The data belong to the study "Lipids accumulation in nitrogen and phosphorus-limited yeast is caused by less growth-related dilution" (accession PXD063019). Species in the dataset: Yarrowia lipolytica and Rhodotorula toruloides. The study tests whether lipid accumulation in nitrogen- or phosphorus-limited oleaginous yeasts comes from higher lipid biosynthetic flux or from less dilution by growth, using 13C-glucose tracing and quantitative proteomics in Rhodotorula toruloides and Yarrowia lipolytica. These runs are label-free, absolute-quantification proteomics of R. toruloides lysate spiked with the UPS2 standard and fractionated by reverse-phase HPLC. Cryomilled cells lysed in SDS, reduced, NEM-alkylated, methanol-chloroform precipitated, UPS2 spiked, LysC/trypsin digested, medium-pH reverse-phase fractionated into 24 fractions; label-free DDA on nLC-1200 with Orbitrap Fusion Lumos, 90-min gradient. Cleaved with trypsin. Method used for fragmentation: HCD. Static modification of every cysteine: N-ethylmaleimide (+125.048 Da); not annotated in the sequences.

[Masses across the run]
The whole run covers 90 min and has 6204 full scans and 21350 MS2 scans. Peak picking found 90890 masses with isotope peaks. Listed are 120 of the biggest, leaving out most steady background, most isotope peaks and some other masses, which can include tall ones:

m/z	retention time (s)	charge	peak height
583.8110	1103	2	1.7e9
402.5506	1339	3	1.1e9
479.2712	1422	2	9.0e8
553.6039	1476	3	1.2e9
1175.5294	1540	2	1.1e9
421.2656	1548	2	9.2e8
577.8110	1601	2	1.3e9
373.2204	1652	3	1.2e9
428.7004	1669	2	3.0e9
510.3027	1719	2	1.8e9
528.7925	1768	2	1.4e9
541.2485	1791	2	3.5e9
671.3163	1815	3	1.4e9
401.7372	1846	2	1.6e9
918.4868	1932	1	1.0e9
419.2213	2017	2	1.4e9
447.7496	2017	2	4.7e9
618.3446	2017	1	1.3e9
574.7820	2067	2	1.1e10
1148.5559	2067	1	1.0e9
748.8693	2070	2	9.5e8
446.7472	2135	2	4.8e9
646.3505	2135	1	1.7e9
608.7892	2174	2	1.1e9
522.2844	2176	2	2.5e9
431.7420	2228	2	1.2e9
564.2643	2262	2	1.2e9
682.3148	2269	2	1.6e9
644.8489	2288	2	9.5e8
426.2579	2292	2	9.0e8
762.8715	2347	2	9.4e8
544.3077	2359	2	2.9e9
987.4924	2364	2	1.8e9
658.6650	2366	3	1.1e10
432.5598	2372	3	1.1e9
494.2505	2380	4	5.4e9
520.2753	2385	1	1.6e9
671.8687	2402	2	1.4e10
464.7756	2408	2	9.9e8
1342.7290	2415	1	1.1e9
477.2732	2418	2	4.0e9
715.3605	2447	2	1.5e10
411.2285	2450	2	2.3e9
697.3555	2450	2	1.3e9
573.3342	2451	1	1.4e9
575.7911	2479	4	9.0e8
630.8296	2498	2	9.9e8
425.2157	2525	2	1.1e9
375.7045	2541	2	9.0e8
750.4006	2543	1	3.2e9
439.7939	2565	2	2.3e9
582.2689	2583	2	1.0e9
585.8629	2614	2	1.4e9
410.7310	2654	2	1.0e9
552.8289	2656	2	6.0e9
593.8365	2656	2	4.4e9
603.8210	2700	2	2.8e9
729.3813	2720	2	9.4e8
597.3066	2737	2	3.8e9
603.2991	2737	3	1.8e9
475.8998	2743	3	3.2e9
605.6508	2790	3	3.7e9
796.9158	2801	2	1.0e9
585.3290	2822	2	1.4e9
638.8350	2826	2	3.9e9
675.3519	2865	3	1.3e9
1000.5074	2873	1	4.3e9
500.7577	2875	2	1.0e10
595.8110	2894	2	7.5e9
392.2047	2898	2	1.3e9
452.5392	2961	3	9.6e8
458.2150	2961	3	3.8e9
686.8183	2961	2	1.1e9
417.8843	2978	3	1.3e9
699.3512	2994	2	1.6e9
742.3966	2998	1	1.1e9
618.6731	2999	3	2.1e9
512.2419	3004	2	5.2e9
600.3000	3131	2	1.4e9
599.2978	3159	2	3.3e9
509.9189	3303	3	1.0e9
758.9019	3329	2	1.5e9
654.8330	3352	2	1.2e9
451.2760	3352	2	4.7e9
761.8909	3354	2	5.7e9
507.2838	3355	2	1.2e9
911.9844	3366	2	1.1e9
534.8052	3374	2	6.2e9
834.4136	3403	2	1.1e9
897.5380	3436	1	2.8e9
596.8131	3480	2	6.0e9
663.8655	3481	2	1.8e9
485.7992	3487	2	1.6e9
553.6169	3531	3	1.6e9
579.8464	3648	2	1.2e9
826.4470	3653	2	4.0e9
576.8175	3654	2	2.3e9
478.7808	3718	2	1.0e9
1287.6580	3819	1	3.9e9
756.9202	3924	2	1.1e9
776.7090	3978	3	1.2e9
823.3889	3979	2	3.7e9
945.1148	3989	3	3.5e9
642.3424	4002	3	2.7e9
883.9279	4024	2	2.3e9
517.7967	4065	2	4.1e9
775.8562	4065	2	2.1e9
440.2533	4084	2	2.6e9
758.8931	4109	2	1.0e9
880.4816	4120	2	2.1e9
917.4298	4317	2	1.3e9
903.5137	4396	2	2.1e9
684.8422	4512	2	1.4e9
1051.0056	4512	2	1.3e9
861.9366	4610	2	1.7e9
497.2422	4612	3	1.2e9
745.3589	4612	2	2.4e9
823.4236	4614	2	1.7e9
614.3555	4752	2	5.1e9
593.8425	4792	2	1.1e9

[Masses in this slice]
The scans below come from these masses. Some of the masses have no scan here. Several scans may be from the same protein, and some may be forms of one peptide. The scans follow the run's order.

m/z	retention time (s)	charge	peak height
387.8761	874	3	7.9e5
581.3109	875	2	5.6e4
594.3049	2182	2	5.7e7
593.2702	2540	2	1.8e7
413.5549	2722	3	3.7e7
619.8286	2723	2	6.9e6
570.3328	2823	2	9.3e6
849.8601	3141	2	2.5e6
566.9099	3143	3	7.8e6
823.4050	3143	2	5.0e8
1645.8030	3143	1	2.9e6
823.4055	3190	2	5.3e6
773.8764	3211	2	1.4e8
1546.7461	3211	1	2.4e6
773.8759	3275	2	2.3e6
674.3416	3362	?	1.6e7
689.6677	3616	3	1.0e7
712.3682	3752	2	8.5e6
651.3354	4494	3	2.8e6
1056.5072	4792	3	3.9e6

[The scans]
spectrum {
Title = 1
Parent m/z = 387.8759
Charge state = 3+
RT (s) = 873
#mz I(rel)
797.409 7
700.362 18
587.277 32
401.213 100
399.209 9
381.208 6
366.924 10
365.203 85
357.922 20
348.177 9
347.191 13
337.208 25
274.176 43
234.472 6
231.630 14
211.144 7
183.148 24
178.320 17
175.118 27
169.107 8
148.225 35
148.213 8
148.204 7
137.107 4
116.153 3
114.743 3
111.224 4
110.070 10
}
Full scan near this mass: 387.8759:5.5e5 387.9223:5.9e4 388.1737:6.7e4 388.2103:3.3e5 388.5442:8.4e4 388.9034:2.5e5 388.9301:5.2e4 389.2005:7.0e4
Labelled peaks:
- 175.118: y_1
- 401.213: y_3
- 587.277: y_5
- 700.362: y_6
- 797.409: y_7
- 399.209: y_7²⁺
- 365.203: b_3
- 231.630: b_4²⁺
- 381.208: b_7²⁺
- 347.191: b_3-H2O
- 348.177: b_3-NH3
- 337.208: a_3
- 183.148: int(PL-CO)
- 211.144: int(PL)
- 110.070: immonium H
Leading candidate: RAHPLADPER
ID confidence: 0.85
From: Pre-mRNA-splicing factor RSE1 (FGENESH: predicted gene_7.187, A0A0K3CL64)

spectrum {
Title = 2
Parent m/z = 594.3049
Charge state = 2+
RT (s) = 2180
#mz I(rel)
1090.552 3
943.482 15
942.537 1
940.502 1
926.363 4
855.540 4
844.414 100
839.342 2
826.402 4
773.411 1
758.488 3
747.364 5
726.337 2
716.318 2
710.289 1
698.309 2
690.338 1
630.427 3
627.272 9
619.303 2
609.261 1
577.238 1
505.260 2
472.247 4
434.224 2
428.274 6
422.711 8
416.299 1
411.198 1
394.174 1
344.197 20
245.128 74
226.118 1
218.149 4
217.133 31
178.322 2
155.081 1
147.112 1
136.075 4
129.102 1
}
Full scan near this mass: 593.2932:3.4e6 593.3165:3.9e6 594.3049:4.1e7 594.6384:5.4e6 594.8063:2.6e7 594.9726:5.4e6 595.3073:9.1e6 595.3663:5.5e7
Labelled peaks:
- 147.112: y_1
- 218.149: y_2
- 434.224: y_4
- 505.260: y_5
- 619.303: y_6
- 690.338: y_7
- 747.364: y_8
- 844.414: y_9
- 422.711: y_9²⁺
- 943.482: y_10
- 472.247: y_10²⁺
- 1090.552: y_11
- 245.128: b_2
- 344.197: b_3
- 129.102: y_1-H2O
- 826.402: y_9-H2O
- 217.133: a_2
- 155.081: int(PG)
- 226.118: int(PGA)
- 411.198: int(PGANA)
Leading candidate: PFVPGANATDAK
ID confidence: 0.99
From: BY PROTMAP: gi|647397946|emb|CDR41404.1| RHTO0S06e01530g1_1 [Rhodosporidium toruloides] (FGENESH: predicted gene_2.63, A0A0K3C846)

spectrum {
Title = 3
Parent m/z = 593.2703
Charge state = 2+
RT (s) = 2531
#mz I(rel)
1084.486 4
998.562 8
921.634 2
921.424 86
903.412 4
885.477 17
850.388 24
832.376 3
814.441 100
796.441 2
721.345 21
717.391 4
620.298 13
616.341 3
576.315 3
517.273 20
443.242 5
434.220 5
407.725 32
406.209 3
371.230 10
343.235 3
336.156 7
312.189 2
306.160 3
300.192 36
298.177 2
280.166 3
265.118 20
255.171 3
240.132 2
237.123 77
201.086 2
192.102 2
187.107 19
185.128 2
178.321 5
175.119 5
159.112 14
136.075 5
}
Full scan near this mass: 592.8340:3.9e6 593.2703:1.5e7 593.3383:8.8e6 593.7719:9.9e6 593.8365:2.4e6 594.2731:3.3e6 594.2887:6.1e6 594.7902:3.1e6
Labelled peaks:
- 175.119: y_1
- 306.160: y_2
- 434.220: y_3
- 620.298: y_4
- 721.345: y_5
- 850.388: y_6
- 921.424: y_7
- 1084.486: y_8
- 265.118: b_2
- 336.156: b_3
- 832.376: y_6-H2O
- 903.412: y_7-H2O
- 237.123: a_2
- 201.086: int(AE)
- 136.075: immonium Y
Leading candidate: TYAETWQMR
ID confidence: 0.99
From: BY PROTMAP: gi|647397946|emb|CDR41404.1| RHTO0S06e01530g1_1 [Rhodosporidium toruloides] (FGENESH: predicted gene_2.63, A0A0K3C846)

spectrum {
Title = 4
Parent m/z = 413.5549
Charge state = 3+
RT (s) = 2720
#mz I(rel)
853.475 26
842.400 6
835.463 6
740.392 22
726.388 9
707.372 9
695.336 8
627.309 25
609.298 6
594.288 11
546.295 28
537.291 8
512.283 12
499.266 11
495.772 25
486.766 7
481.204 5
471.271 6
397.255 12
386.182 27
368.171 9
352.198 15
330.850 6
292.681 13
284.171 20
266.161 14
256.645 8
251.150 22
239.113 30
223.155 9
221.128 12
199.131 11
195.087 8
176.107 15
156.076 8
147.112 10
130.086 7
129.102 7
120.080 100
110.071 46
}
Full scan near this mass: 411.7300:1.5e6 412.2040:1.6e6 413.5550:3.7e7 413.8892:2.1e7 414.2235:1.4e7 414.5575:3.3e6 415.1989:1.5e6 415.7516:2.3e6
Labelled peaks:
- 147.112: y_1
- 284.171: y_2
- 397.255: y_3
- 199.131: y_3²⁺
- 512.283: y_4
- 256.645: y_4²⁺
- 627.309: y_5
- 740.392: y_6
- 853.475: y_7
- 495.772: y_8²⁺
- 330.850: y_8³⁺
- 546.295: y_9²⁺
- 386.182: b_3
- 499.266: b_4
- 842.400: b_7
- 129.102: y_1-H2O
- 130.086: y_1-NH3
- 266.161: y_2-H2O
- 609.298: y_5-H2O
- 835.463: y_7-H2O
- 486.766: y_8-H2O²⁺
- 537.291: y_9-H2O²⁺
- 368.171: b_3-H2O
- 221.128: a_2
- 471.271: a_4
- 223.155: int(HL-CO)
- 239.113: int(TH)
- 251.150: int(HL)
- 352.198: int(THL)
- 481.204: int(DDLH)
- 110.071: immonium H
- 120.080: immonium F
Leading candidate: FTHLLDDLHK
ID confidence: 0.99
From: SWI/SNF family DNA-dependent ATPase Ris1 (Rt10032_c01g0253, A0A511K8C9)

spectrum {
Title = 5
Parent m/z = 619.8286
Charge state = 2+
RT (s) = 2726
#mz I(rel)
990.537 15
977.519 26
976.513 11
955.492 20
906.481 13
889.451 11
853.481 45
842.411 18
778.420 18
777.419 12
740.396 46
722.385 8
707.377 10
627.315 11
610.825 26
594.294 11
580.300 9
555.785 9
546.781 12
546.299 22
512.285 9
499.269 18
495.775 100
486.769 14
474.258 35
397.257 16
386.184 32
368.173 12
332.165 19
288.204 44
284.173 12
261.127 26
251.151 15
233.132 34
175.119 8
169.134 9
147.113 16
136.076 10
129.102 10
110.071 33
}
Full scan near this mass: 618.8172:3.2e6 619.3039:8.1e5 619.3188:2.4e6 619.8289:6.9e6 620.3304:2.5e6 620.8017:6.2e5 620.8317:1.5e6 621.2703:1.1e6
Same neutral mass as scan 4, at another charge and at about the same time. Shared peaks include that scan's y_2, y_3, y_4, y_5, y_6, y_7, y_8²⁺ and y_9²⁺.
Labelled peaks:
- 147.113: y_1
- 284.173: y_2
- 397.257: y_3
- 512.285: y_4
- 627.315: y_5
- 740.396: y_6
- 853.481: y_7
- 990.537: y_8
- 495.775: y_8²⁺
- 546.299: y_9²⁺
- 386.184: b_3
- 499.269: b_4
- 842.411: b_7
- 955.492: b_8
- 546.781: b_9²⁺
- 129.102: y_1-H2O
- 722.385: y_6-H2O
- 486.769: y_8-H2O²⁺
- 368.173: b_3-H2O
- 610.825: precursor-H2O²⁺
- 251.151: int(HL)
- 110.071: immonium H
Leading candidate: FTHLLDDLHK
ID confidence: 0.99
From: SWI/SNF family DNA-dependent ATPase Ris1 (Rt10032_c01g0253, A0A511K8C9)
Apparently also in the isolation window: M[Oxidation]LAQGFVPTEK, 2+, precursor 618.82. Ions: b_2 261.127, b_3 332.165, y_4 474.258, y_7 777.419, y_9 976.513

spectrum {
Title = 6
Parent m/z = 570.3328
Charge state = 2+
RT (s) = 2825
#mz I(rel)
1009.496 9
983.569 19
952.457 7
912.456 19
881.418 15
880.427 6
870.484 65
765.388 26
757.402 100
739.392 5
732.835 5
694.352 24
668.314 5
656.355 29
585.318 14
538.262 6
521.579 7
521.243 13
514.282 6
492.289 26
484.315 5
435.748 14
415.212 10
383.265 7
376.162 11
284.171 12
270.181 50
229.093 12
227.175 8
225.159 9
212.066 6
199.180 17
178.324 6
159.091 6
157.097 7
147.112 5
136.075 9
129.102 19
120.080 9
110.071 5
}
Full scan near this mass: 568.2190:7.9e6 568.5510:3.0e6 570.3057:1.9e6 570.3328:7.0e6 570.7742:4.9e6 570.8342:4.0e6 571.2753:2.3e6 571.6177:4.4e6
Labelled peaks:
- 147.112: y_1
- 284.171: y_2
- 415.212: y_3
- 514.282: y_4
- 585.318: y_5
- 656.355: y_6
- 757.402: y_7
- 870.484: y_8
- 435.748: y_8²⁺
- 983.569: y_9
- 492.289: y_9²⁺
- 157.097: b_2
- 270.181: b_3
- 383.265: b_4
- 484.315: b_5
- 739.392: y_7-H2O
- 129.102: a_2
- 199.180: int(II-CO)
- 227.175: int(II)
- 110.071: immonium H
Leading candidate: GVIITAAVMHK
ID confidence: 0.99
From: Pre-mRNA-splicing factor RSE1 (FGENESH: predicted gene_7.187, A0A0K3CL64)
Apparently also in the isolation window: NNFAGVESFR, 2+, precursor 570.77. Ions: b_2 229.093, b_3 376.162, y_4 538.262, y_6 694.352, y_7 765.388, y_8 912.456

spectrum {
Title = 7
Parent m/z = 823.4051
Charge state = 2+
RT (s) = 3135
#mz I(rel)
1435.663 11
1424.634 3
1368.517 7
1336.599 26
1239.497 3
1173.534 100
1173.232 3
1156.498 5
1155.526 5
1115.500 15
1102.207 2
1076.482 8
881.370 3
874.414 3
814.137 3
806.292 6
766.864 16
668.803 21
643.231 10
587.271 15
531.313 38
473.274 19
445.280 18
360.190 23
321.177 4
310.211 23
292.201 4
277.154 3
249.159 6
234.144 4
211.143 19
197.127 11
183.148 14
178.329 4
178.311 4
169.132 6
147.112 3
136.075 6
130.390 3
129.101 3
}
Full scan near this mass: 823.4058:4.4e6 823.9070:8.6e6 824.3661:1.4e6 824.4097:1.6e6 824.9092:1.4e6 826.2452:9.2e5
Labelled peaks:
- 147.112: y_1
- 234.144: y_2
- 321.177: y_3
- 531.313: y_5
- 1076.482: y_10
- 1173.534: y_11
- 587.271: y_11²⁺
- 1336.599: y_12
- 668.803: y_12²⁺
- 1435.663: y_13
- 766.864: y_14²⁺
- 211.143: b_2
- 310.211: b_3
- 473.274: b_4
- 1115.500: b_10
- 129.101: y_1-H2O
- 1155.526: y_11-H2O
- 1156.498: y_11-NH3
- 292.201: b_3-H2O
- 183.148: a_2
- 445.280: a_4
- 169.132: int(PV-CO)
- 197.127: int(PV)
- 360.190: int(PVY)
- 643.231: int(PSDNND)
- 136.075: immonium Y
Leading candidate: LPVYPSDNNDPLSSK
ID confidence: 0.99
From: a variant or close relative of SWI/SNF family DNA-dependent ATPase Ris1 (Rt10032_c01g0253, A0A511K8C9)

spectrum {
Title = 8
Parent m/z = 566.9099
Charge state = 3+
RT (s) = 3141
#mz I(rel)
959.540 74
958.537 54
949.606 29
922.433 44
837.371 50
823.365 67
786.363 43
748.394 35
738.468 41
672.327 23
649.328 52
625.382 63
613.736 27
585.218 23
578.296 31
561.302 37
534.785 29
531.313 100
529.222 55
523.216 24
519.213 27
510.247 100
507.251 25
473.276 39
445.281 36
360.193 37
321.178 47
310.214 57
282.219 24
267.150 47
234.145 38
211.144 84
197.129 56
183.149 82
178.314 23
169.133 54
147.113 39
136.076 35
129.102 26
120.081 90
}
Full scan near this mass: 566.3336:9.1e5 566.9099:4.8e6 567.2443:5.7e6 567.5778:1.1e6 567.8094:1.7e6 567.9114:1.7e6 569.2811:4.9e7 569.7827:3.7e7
Against scan 7, this peptide measures about 52.91 Da heavier. Shared peaks include scan 7's b_2, b_3, b_4, y_1, y_2, y_3 and y_5. Shifted by that mass, divided by the ion's charge: that scan's y_11²⁺ to 613.736.
Labelled peaks:
- 147.113: y_1
- 234.145: y_2
- 321.178: y_3
- 531.313: y_5
- 613.736: y_11²⁺
- 211.144: b_2
- 310.214: b_3
- 473.276: b_4
- 129.102: y_1-H2O
- 183.149: a_2
- 282.219: a_3
- 445.281: a_4
- 360.193: int(PVY)
- 136.076: immonium Y
Leading candidate: LPVYPSDNNDPLSSK and an iron(III) ion in place of three protons (+52.911 Da), position not fixed by the fragments
ID confidence: 0.90
From: a variant or close relative of SWI/SNF family DNA-dependent ATPase Ris1 (Rt10032_c01g0253, A0A511K8C9)

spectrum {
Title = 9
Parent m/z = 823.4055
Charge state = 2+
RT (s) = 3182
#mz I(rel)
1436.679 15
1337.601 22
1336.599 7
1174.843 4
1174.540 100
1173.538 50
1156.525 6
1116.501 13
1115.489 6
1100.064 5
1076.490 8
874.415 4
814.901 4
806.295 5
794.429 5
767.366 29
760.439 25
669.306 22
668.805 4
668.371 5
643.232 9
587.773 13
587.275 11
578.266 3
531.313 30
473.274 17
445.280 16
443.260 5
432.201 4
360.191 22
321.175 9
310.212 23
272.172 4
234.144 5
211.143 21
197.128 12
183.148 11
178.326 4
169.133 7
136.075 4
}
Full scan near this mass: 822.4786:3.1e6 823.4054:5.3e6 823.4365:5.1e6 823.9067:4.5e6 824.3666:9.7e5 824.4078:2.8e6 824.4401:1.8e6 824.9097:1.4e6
The same precursor as scan 7. Shared peaks include scan 7's y_2, y_3, y_5, y_10, y_11, y_11²⁺, y_12 and y_12²⁺.
Labelled peaks:
- 234.144: y_2
- 321.175: y_3
- 531.313: y_5
- 874.415: y_8
- 1076.490: y_10
- 1173.538: y_11
- 587.275: y_11²⁺
- 1336.599: y_12
- 668.805: y_12²⁺
- 211.143: b_2
- 310.212: b_3
- 473.274: b_4
- 1115.489: b_10
- 578.266: y_11-H2O²⁺
- 183.148: a_2
- 445.280: a_4
- 814.901: precursor-NH3²⁺
- 360.191: int(PVY)
- 643.232: int(PSDNND)
- 136.075: immonium Y
- 587.773: y_11²⁺ isotope
Leading candidate: LPVYPSDNNDPLSSK
ID confidence: 0.99
From: a variant or close relative of SWI/SNF family DNA-dependent ATPase Ris1 (Rt10032_c01g0253, A0A511K8C9)

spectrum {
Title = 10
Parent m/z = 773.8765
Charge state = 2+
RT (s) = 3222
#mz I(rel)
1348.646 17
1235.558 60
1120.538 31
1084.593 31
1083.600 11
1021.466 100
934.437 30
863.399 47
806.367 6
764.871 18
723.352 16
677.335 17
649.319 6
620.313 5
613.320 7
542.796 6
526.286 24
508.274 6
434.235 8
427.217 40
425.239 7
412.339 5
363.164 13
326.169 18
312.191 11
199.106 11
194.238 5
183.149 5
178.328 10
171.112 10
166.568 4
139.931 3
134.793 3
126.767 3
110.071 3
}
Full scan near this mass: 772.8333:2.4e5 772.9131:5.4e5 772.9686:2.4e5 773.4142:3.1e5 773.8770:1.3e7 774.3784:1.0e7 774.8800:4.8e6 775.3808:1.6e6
Labelled peaks:
- 434.235: y_4
- 620.313: y_5
- 677.335: y_6
- 863.399: y_8
- 934.437: y_9
- 1021.466: y_10
- 1120.538: y_11
- 1235.558: y_12
- 1348.646: y_13
- 723.352: y_14²⁺
- 199.106: b_2
- 312.191: b_3
- 427.217: b_4
- 526.286: b_5
- 613.320: b_6
- 508.274: b_5-H2O
- 171.112: a_2
- 764.871: precursor-H2O²⁺
- 326.169: int(PID)
- 425.239: int(PIDV)
Leading candidate: TPIDVSAGEGWTTGR
ID confidence: 0.99
From: FGENESH: predicted gene_15.107 protein (FGENESH: predicted gene_15.107, A0A0K3CR67)

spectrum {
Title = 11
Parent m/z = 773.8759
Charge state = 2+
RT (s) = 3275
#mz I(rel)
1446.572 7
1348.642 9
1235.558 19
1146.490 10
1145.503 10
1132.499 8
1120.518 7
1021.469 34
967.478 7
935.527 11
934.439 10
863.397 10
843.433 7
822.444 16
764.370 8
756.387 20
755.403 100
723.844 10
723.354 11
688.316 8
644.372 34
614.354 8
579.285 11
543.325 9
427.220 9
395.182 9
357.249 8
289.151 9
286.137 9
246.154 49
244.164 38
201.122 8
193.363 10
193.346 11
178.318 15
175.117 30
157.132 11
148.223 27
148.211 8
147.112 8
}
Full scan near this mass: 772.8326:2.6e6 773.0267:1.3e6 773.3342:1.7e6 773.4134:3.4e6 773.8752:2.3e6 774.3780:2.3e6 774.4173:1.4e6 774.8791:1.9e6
The same precursor as scan 10. Shared peaks include scan 10's b_4, y_8, y_9, y_10, y_11, y_12, y_13 and y_14²⁺.
Labelled peaks:
- 175.117: y_1
- 863.397: y_8
- 934.439: y_9
- 1021.469: y_10
- 1120.518: y_11
- 1235.558: y_12
- 1348.642: y_13
- 723.354: y_14²⁺
- 427.220: b_4
- 395.182: y_7-NH3²⁺
Leading candidate: TPIDVSAGEGWTTGR
ID confidence: 0.99
From: FGENESH: predicted gene_15.107 protein (FGENESH: predicted gene_15.107, A0A0K3CR67)

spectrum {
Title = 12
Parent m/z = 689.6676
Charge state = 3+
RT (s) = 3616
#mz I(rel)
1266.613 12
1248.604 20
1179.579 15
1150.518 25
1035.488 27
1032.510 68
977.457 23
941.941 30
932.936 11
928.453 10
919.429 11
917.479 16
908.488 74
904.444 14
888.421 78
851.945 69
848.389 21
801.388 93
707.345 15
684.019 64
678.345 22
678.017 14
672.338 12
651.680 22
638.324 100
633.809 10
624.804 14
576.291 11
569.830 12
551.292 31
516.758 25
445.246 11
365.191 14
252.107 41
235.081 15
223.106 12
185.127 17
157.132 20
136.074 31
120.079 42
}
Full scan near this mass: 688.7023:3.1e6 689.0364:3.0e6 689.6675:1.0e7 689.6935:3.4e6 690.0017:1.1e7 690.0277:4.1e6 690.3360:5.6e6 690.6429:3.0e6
Labelled peaks:
- 551.292: y_4
- 638.324: y_5
- 801.388: y_6
- 888.421: y_7
- 1035.488: y_8
- 1150.518: y_9
- 941.941: y_17²⁺
- 977.457: y_18²⁺
- 185.127: b_2
- 707.345: b_8
- 917.479: b_10
- 1032.510: b_11
- 516.758: b_11²⁺
- 1179.579: b_12
- 1266.613: b_13
- 633.809: b_13²⁺
- 932.936: y_17-H2O²⁺
- 1248.604: b_13-H2O
- 624.804: b_13-H2O²⁺
- 157.132: a_2
- 120.079: immonium F
- 136.074: immonium Y
Leading candidate: LAGSPHGSPLDFSYSYNVR
ID confidence: 0.99
From: DNA damage-binding protein 1 (AAT19DRAFT_10951, A0A2S9ZYH5)

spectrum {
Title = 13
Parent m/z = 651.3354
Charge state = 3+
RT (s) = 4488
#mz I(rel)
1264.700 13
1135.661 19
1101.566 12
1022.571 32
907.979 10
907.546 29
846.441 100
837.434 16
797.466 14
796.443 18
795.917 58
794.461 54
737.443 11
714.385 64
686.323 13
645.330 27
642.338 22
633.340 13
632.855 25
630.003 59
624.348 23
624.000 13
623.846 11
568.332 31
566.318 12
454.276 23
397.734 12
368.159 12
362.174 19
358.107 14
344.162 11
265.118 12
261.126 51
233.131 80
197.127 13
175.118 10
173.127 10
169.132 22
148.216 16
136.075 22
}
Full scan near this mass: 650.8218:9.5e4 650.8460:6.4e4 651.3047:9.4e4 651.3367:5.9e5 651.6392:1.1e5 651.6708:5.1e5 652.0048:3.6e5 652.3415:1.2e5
Labelled peaks:
- 175.118: y_1
- 737.443: y_6
- 794.461: y_7
- 397.734: y_7²⁺
- 907.546: y_8
- 454.276: y_8²⁺
- 1022.571: y_9
- 1135.661: y_10
- 568.332: y_10²⁺
- 1264.700: y_11
- 632.855: y_11²⁺
- 714.385: y_12²⁺
- 795.917: y_13²⁺
- 846.441: y_14²⁺
- 261.126: b_2
- 362.174: b_3
- 623.846: y_11-H2O²⁺
- 837.434: y_14-H2O²⁺
- 197.127: b_2-CH4SO
- 344.162: b_3-H2O
- 233.131: a_2
- 630.003: precursor-CH4SO³⁺
- 645.330: precursor-H2O³⁺
- 265.118: int(TY)
- 136.075: immonium Y
Leading candidate: M[Oxidation]LTYYELDLGLNHVVR
ID confidence: 0.99
From: Pre-mRNA-splicing factor RSE1 (FGENESH: predicted gene_7.187, A0A0K3CL64)

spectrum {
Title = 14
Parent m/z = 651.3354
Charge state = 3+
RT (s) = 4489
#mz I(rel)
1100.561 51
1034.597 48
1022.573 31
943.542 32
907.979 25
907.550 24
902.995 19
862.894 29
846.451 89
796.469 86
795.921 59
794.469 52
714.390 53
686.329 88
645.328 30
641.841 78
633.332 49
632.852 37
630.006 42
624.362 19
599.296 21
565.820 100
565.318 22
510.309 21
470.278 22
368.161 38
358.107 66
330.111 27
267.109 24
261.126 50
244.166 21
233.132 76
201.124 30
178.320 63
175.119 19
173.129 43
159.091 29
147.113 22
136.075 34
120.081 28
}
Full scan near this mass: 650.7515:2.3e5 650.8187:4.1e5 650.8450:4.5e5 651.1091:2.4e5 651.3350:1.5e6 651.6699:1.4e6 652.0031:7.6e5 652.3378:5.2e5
Same precursor as scan 13 and at about the same time. Shared peaks include scan 13's y_1, y_7, y_8, y_9, y_11²⁺, y_12²⁺, y_13²⁺ and y_14²⁺.
Labelled peaks:
- 175.119: y_1
- 510.309: y_4
- 624.362: y_5
- 794.469: y_7
- 907.550: y_8
- 1022.573: y_9
- 632.852: y_11²⁺
- 714.390: y_12²⁺
- 795.921: y_13²⁺
- 846.451: y_14²⁺
- 902.995: y_15²⁺
- 261.126: b_2
- 233.132: a_2
- 630.006: precursor-CH4SO³⁺
- 645.328: precursor-H2O³⁺
- 136.075: immonium Y
Leading candidate: M[Oxidation]LTYYELDLGLNHVVR
ID confidence: 0.99
From: Pre-mRNA-splicing factor RSE1 (FGENESH: predicted gene_7.187, A0A0K3CL64)

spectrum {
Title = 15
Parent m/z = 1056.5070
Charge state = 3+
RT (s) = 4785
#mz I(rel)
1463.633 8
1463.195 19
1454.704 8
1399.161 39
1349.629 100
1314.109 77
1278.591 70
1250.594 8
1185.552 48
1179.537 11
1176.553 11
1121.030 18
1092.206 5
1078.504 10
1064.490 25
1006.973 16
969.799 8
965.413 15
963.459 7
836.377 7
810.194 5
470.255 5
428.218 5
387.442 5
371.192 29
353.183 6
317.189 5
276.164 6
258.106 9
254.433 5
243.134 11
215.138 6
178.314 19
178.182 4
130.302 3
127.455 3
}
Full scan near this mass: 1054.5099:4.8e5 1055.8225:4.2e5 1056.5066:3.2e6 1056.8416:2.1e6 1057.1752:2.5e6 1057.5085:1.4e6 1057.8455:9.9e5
Labelled peaks:
- 276.164: y_2
- 836.377: y_7
- 965.413: y_8
- 1078.504: y_9
- 1179.537: y_10
- 1250.594: y_11
- 963.459: y_16²⁺
- 1006.973: y_17²⁺
- 1064.490: y_18²⁺
- 1121.030: y_19²⁺
- 1185.552: y_20²⁺
- 1278.591: y_21²⁺
- 1314.109: y_22²⁺
- 1399.161: y_24²⁺
- 1463.195: y_25²⁺
- 243.134: b_2
- 371.192: b_3
- 470.255: b_4
- 1176.553: y_20-H2O²⁺
- 353.183: b_3-H2O
- 215.138: a_2
- 258.106: int(EQ)
Leading candidate: IEQVAAWEIDSYRQEVATLEQSSEETR
ID confidence: 0.90
Close rivals: IEQVAAWEIDSYRQEVTALEQSSEETR (confidence 0.05)
The evidence is split between these peptides.
From: BY PROTMAP: gi|647397946|emb|CDR41404.1| RHTO0S06e01530g1_1 [Rhodosporidium toruloides] (FGENESH: predicted gene_2.63, A0A0K3C846)

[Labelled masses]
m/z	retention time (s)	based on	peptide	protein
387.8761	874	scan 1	RAHPLADPER	Pre-mRNA-splicing factor RSE1 (A0A0K3CL64)
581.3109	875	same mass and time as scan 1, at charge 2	RAHPLADPER	Pre-mRNA-splicing factor RSE1 (A0A0K3CL64)
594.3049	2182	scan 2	PFVPGANATDAK	BY PROTMAP: gi|647397946|emb|CDR41404.1| RHTO0S06e01530g1_1 [Rhodosporidium toruloides] (A0A0K3C846)
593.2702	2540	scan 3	TYAETWQMR	BY PROTMAP: gi|647397946|emb|CDR41404.1| RHTO0S06e01530g1_1 [Rhodosporidium toruloides] (A0A0K3C846)
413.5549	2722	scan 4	FTHLLDDLHK	SWI/SNF family DNA-dependent ATPase Ris1 (A0A511K8C9)
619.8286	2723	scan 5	FTHLLDDLHK	SWI/SNF family DNA-dependent ATPase Ris1 (A0A511K8C9)
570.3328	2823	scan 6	GVIITAAVMHK	Pre-mRNA-splicing factor RSE1 (A0A0K3CL64)
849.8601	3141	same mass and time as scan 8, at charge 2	LPVYPSDNNDPLSSK and an iron(III) ion in place of three protons (+52.911 Da), position not fixed by the fragments	a variant or close relative of SWI/SNF family DNA-dependent ATPase Ris1 (A0A511K8C9)
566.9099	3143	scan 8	LPVYPSDNNDPLSSK with an iron(III) ion in place of three protons (+52.911 Da) (unlocalised)	a variant or close relative of SWI/SNF family DNA-dependent ATPase Ris1 (A0A511K8C9)
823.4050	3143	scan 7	LPVYPSDNNDPLSSK	a variant or close relative of SWI/SNF family DNA-dependent ATPase Ris1 (A0A511K8C9)
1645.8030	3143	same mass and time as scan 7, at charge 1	LPVYPSDNNDPLSSK	a variant or close relative of SWI/SNF family DNA-dependent ATPase Ris1 (A0A511K8C9)
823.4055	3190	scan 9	LPVYPSDNNDPLSSK	a variant or close relative of SWI/SNF family DNA-dependent ATPase Ris1 (A0A511K8C9)
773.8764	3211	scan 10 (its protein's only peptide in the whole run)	TPIDVSAGEGWTTGR	FGENESH: predicted gene_15.107 protein (A0A0K3CR67) (rests on one peptide)
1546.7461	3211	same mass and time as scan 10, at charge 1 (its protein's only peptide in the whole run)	TPIDVSAGEGWTTGR	FGENESH: predicted gene_15.107 protein (A0A0K3CR67) (rests on one peptide)
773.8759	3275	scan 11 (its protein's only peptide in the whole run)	TPIDVSAGEGWTTGR	FGENESH: predicted gene_15.107 protein (A0A0K3CR67) (rests on one peptide)
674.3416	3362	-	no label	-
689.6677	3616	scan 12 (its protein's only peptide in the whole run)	LAGSPHGSPLDFSYSYNVR	DNA damage-binding protein 1 (A0A2S9ZYH5) (rests on one peptide)
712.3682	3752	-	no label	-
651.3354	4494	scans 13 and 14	M[Oxidation]LTYYELDLGLNHVVR	Pre-mRNA-splicing factor RSE1 (A0A0K3CL64)
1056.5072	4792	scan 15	IEQVAAWEIDSYRQEVATLEQSSEETR	BY PROTMAP: gi|647397946|emb|CDR41404.1| RHTO0S06e01530g1_1 [Rhodosporidium toruloides] (A0A0K3C846)

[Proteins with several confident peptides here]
- Scans 1, 6, 13 and 14: 3 peptides of Pre-mRNA-splicing factor RSE1 (FGENESH: predicted gene_7.187, A0A0K3CL64). These scans cover residues 209-224 and 282-302 of its 1212 residues.
- Scans 2, 3 and 15: 3 peptides of BY PROTMAP: gi|647397946|emb|CDR41404.1| RHTO0S06e01530g1_1 [Rhodosporidium toruloides] (FGENESH: predicted gene_2.63, A0A0K3C846). These scans cover residues 65-91, 150-158 and 221-232 of its 271 residues.
- Scans 4, 5, 7, 8 and 9: 2 peptides of SWI/SNF family DNA-dependent ATPase Ris1 (Rt10032_c01g0253, A0A511K8C9) or of its close relatives.